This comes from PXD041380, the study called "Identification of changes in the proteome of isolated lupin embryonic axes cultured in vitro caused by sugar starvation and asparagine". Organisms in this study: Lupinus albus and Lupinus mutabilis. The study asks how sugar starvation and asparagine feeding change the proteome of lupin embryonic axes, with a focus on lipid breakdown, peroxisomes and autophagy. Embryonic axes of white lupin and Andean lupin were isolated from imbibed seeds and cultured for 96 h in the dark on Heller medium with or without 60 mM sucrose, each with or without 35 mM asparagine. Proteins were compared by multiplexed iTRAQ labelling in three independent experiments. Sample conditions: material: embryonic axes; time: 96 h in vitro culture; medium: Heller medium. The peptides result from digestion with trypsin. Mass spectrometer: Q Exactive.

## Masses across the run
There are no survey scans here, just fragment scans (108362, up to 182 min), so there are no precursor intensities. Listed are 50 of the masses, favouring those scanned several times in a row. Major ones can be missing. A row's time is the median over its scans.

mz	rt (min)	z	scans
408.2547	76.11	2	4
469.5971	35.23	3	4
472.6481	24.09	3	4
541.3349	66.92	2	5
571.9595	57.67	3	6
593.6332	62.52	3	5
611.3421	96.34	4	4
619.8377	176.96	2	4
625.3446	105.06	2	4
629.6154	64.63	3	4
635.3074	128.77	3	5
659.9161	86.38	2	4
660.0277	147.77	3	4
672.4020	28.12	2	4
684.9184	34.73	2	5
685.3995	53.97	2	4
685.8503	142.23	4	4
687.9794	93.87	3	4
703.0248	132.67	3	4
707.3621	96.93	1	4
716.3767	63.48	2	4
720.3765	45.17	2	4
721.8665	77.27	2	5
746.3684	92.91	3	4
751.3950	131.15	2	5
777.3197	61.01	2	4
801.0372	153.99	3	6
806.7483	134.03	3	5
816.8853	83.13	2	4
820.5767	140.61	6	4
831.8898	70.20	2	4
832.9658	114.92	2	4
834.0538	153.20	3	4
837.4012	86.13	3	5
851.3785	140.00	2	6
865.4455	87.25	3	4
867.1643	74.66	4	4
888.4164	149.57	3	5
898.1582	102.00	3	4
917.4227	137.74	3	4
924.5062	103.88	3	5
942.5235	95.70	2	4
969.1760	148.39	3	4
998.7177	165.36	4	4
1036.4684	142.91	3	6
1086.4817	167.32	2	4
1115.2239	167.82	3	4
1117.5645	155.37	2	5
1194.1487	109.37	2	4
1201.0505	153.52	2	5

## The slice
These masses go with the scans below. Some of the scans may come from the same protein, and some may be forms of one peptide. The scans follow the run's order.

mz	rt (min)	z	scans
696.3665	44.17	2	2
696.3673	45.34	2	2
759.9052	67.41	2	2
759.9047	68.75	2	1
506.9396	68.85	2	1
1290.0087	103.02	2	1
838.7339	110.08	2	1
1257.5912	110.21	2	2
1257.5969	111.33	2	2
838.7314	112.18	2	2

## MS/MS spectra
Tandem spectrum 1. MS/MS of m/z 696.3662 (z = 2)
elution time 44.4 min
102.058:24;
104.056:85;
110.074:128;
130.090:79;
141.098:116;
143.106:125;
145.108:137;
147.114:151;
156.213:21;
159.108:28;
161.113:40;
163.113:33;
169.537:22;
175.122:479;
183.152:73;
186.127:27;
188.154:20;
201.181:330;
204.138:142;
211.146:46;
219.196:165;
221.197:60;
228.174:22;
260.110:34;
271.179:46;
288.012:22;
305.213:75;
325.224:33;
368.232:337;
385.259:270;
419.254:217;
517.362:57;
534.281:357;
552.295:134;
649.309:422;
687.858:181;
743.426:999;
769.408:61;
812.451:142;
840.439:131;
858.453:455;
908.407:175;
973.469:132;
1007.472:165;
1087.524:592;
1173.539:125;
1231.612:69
Identified fragments: 175.122 -> y(1), 385.259 -> y(3), 743.426 -> y(7), 858.453 -> y(8), 973.469 -> y(9), 419.254 -> b(1), 534.281 -> b(2), 649.309 -> b(3), 908.407 -> b(6), 1007.472 -> b(7), 271.179 -> y(2)-17, 368.232 -> y(3)-17, 1087.524 -> b(8)-17, 687.858 -> precursor-17(2+), 305.213 -> whole tag
ID: [+304.2054]-NDN[+0.9840]GAMVPLR, probability 0.99

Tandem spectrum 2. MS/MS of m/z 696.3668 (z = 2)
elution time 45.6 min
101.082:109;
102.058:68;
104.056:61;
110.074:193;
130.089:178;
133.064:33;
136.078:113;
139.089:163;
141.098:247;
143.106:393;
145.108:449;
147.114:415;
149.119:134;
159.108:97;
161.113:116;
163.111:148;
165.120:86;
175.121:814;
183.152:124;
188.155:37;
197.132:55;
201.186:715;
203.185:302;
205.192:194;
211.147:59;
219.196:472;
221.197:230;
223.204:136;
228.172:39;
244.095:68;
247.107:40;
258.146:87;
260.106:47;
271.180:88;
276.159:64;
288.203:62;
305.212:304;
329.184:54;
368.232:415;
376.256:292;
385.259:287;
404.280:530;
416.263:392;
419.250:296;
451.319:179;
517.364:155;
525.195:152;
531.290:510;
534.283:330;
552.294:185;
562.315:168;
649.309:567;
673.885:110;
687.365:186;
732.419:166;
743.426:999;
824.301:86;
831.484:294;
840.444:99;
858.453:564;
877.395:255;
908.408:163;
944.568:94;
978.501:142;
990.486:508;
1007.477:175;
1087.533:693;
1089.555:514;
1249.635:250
The same precursor as scan 1. Shared peaks include that scan's b(2), b(3), b(6), b(7), y(1), y(3), y(7) and y(8).
Identified fragments: 175.121 -> y(1), 288.203 -> y(2), 385.259 -> y(3), 743.426 -> y(7), 858.453 -> y(8), 419.250 -> b(1), 534.283 -> b(2), 649.309 -> b(3), 908.408 -> b(6), 1007.477 -> b(7), 271.180 -> y(2)-17, 368.232 -> y(3)-17, 687.365 -> precursor-18(2+), 244.095 -> N[+0.9840]GA internal, 260.106 -> GAM internal, 305.212 -> whole tag
ID: [+304.2054]-NDN[+0.9840]GAMVPLR, probability 0.99

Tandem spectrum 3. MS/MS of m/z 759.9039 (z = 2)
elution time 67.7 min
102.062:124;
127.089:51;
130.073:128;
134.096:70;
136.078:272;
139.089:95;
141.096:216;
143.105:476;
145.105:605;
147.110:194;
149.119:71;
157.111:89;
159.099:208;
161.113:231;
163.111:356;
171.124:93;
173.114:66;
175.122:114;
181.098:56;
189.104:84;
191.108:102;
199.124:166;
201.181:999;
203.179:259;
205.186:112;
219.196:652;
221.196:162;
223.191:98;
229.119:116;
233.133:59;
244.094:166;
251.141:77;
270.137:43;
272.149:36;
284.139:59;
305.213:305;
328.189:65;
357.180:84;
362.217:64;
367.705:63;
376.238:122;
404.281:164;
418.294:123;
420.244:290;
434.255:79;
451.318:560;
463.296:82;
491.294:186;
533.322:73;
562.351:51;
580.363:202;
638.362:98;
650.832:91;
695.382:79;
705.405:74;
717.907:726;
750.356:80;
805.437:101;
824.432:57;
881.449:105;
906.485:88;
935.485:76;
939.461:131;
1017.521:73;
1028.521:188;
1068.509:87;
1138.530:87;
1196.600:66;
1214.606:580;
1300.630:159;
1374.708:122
Identified fragments: 451.318 -> y(1), 580.363 -> y(2), 881.449 -> y(5), 1028.521 -> y(6), 491.294 -> b(1), 638.362 -> b(2), 695.382 -> b(3), 824.432 -> b(4), 939.461 -> b(5), 1068.509 -> b(6), 562.351 -> y(2)-18, 463.296 -> a(1), 305.213 -> whole tag
ID: [+304.2054]-WFGEDEK[+304.2054], probability 0.90

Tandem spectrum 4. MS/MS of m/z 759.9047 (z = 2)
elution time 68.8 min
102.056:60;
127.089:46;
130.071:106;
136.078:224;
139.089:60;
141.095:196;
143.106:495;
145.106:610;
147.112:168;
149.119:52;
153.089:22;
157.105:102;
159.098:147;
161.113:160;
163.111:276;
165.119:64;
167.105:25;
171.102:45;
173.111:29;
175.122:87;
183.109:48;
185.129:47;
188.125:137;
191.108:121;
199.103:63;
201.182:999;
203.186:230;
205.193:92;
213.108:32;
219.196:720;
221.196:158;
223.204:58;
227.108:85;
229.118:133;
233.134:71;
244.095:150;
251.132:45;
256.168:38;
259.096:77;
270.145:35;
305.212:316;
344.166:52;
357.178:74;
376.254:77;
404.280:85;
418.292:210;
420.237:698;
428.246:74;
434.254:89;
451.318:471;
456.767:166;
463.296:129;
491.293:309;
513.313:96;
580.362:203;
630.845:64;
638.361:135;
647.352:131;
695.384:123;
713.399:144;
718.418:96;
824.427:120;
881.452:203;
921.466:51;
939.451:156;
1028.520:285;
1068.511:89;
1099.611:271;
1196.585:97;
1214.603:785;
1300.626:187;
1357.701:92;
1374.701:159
The same precursor as scan 3. Recurring here: that scan's b(2), b(3), b(4), b(5), y(1), y(2), y(5) and y(6).
Identified fragments: 451.318 -> y(1), 580.362 -> y(2), 881.452 -> y(5), 1028.520 -> y(6), 491.293 -> b(1), 638.361 -> b(2), 695.384 -> b(3), 824.427 -> b(4), 939.451 -> b(5), 463.296 -> a(1), 102.056 -> imm(E), 305.212 -> whole tag
ID: [+304.2054]-WFGEDEK[+304.2054], probability 0.99

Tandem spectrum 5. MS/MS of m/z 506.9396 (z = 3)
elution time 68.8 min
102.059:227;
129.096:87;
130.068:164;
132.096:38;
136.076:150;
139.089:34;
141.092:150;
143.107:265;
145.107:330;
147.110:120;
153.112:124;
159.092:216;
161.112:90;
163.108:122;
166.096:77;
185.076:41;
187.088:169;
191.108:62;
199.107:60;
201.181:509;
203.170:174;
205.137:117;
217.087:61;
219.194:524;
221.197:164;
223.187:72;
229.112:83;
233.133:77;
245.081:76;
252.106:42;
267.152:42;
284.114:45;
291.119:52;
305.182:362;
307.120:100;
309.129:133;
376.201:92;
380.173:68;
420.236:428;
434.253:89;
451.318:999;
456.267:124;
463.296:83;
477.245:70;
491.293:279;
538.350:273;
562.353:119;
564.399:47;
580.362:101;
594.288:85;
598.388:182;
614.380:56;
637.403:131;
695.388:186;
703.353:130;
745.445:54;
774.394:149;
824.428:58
The same neutral mass as scan 4, at another charge and at about the same time. The peaks in common include scan 4's b(1), b(3), b(4), y(1) and y(2).
Identified fragments: 451.318 -> y(1), 580.362 -> y(2), 491.293 -> b(1), 695.388 -> b(3), 824.428 -> b(4), 562.353 -> y(2)-18, 463.296 -> a(1), 159.092 -> imm(W)
ID: [+304.2054]-WFGEDEK[+304.2054], probability 0.95

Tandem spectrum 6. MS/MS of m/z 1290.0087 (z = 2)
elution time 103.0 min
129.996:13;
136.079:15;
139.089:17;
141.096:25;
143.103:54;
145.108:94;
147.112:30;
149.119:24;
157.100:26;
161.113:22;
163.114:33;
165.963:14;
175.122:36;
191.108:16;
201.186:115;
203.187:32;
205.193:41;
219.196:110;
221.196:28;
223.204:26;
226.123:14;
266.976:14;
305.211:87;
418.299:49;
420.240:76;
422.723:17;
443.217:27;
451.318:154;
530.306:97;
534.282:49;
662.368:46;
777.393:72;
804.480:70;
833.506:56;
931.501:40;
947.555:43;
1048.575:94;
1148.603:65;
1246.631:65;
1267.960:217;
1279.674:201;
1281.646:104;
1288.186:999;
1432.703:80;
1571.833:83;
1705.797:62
Identified fragments: no assignments
ID: no reliable match

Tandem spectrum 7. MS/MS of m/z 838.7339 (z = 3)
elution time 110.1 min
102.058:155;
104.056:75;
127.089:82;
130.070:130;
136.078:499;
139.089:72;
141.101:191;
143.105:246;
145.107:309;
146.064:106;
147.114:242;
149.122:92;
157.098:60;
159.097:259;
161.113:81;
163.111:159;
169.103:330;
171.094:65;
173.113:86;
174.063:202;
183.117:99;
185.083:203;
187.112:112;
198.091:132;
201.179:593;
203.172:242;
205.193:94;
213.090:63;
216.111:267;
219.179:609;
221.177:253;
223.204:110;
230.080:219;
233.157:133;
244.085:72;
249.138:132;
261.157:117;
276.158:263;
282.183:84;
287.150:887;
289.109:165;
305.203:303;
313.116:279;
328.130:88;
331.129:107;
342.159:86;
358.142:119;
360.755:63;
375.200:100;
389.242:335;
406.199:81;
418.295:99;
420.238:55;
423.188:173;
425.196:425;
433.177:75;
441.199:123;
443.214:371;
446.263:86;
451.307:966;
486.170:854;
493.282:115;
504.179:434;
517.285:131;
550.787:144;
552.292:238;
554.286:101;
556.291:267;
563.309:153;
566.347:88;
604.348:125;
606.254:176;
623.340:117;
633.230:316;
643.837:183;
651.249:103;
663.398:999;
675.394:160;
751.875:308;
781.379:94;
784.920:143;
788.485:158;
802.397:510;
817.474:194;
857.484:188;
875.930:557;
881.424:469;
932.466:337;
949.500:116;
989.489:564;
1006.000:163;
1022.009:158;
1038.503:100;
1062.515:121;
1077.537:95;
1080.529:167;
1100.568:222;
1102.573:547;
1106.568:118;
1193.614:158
Identified fragments: 566.347 -> y(2), 663.398 -> y(3), 857.484 -> y(5), 1100.568 -> y(7), 550.787 -> y(7)(2+), 643.837 -> y(9)(2+), 751.875 -> y(11)(2+), 802.397 -> y(12)(2+), 875.930 -> y(13)(2+), 932.466 -> y(14)(2+), 1006.000 -> y(15)(2+), 504.179 -> b(4), 651.249 -> b(5), 420.238 -> y(5)-18(2+), 486.170 -> b(4)-18, 633.230 -> b(5)-18, 146.064 -> a(1)
ID: [+42.0106]-MDNTFLFTSESVNEGHPDK[+304.2054], probability 0.99

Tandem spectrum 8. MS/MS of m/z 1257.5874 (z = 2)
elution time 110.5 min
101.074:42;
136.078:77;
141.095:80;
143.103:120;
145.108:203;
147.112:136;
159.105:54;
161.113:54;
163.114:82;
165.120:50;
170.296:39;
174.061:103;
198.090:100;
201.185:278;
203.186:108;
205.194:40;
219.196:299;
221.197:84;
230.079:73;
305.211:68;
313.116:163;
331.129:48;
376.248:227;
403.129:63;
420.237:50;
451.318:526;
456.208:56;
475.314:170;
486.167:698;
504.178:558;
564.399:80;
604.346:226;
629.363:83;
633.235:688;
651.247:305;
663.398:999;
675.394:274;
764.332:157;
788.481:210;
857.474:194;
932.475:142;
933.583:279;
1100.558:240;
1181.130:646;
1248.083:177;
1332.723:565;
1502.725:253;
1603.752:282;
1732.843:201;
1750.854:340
The same neutral mass as scan 7, at another charge and at about the same time. Shared peaks include scan 7's b(4), b(5), y(3), y(5), y(7) and y(14)(2+).
Identified fragments: 451.318 -> y(1), 663.398 -> y(3), 857.474 -> y(5), 1100.558 -> y(7), 1502.725 -> y(11), 1750.854 -> y(13), 932.475 -> y(14)(2+), 174.061 -> b(1), 403.129 -> b(3), 504.178 -> b(4), 651.247 -> b(5), 764.332 -> b(6), 1732.843 -> y(13)-18, 486.167 -> b(4)-18, 633.235 -> b(5)-18, 230.079 -> DN internal, 305.211 -> whole tag
ID: [+42.0106]-MDNTFLFTSESVNEGHPDK[+304.2054], probability 0.99

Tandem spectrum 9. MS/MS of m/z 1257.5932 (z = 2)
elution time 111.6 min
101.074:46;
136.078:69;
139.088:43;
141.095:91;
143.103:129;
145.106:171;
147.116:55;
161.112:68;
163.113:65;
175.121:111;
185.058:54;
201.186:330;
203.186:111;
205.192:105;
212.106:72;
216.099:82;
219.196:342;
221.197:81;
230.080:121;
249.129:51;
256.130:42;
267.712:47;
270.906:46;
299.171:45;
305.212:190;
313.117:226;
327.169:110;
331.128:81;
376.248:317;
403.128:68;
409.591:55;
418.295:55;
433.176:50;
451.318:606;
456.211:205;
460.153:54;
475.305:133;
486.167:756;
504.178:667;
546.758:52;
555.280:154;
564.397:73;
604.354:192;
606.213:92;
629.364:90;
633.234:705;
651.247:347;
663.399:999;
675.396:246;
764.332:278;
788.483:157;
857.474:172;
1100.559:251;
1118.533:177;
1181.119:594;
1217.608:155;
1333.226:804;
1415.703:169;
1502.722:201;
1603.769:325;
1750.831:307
The same neutral mass as scan 7, in a different charge state. The peaks in common include that scan's b(4), b(5), y(3), y(5) and y(7).
Identified fragments: 451.318 -> y(1), 663.399 -> y(3), 857.474 -> y(5), 1100.559 -> y(7), 1415.703 -> y(10), 1502.722 -> y(11), 1603.769 -> y(12), 1750.831 -> y(13), 403.128 -> b(3), 504.178 -> b(4), 651.247 -> b(5), 764.332 -> b(6), 486.167 -> b(4)-18, 633.234 -> b(5)-18, 216.099 -> NT internal, 305.212 -> whole tag
ID: [+42.0106]-MDNTFLFTSESVNEGHPDK[+304.2054], probability 0.99

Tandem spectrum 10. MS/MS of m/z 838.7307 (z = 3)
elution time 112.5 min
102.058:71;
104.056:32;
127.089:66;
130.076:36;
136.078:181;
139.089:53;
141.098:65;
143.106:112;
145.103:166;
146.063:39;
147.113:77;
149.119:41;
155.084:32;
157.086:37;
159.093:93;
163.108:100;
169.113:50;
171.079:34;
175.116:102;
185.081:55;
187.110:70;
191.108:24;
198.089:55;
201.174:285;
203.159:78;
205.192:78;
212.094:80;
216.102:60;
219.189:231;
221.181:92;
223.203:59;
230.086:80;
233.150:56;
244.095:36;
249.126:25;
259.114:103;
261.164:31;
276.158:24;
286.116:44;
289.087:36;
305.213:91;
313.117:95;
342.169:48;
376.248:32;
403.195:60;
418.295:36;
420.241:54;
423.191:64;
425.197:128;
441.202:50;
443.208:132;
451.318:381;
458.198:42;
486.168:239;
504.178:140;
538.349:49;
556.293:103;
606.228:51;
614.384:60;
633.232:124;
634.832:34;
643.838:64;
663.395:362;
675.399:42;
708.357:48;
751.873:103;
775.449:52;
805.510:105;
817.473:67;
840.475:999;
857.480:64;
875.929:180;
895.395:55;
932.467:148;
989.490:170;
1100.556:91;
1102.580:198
Same neutral mass as scan 9, in a different charge state. Shared peaks include scan 9's b(4), y(1), y(3), y(5) and y(7).
Identified fragments: 451.318 -> y(1), 663.395 -> y(3), 857.480 -> y(5), 1100.556 -> y(7), 643.838 -> y(9)(2+), 708.357 -> y(10)(2+), 751.873 -> y(11)(2+), 875.929 -> y(13)(2+), 932.467 -> y(14)(2+), 289.087 -> b(2), 504.178 -> b(4), 420.241 -> y(5)-18(2+), 634.832 -> y(9)-18(2+), 486.168 -> b(4)-18, 633.232 -> b(5)-18, 146.063 -> a(1), 104.056 -> imm(M), 305.213 -> whole tag
ID: [+42.0106]-MDNTFLFTSESVNEGHPDK[+304.2054], probability 0.99

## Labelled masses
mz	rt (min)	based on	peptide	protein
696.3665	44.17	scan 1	[+304.2054]-NDN[+0.9840]GAMVPLR	S-adenosylmethionine synthase (A0A6A4R9G6)
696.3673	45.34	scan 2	[+304.2054]-NDN[+0.9840]GAMVPLR	S-adenosylmethionine synthase (A0A6A4R9G6)
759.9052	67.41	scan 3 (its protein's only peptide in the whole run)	[+304.2054]-WFGEDEK[+304.2054]	Putative adenosinetriphosphatase (A0A6A4QKR2) (rests on one peptide)
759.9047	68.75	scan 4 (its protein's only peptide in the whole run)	[+304.2054]-WFGEDEK[+304.2054]	Putative adenosinetriphosphatase (A0A6A4QKR2) (rests on one peptide)
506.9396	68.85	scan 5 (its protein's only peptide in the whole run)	[+304.2054]-WFGEDEK[+304.2054]	Putative adenosinetriphosphatase (A0A6A4QKR2) (rests on one peptide)
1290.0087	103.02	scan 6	unlabelled	-
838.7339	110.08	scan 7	[+42.0106]-MDNTFLFTSESVNEGHPDK[+304.2054]	S-adenosylmethionine synthase (A0A6A4R9G6)
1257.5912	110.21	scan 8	[+42.0106]-MDNTFLFTSESVNEGHPDK[+304.2054]	S-adenosylmethionine synthase (A0A6A4R9G6)
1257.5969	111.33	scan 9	[+42.0106]-MDNTFLFTSESVNEGHPDK[+304.2054]	S-adenosylmethionine synthase (A0A6A4R9G6)
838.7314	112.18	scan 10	[+42.0106]-MDNTFLFTSESVNEGHPDK[+304.2054]	S-adenosylmethionine synthase (A0A6A4R9G6)

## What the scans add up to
- Scans 1, 2, 7, 8, 9 and 10: 2 peptides of S-adenosylmethionine synthase (Lalb_Chr01g0018661, A0A6A4R9G6, Lupinus albus). These scans cover residues 4-22 and 182-191 of its 394 residues.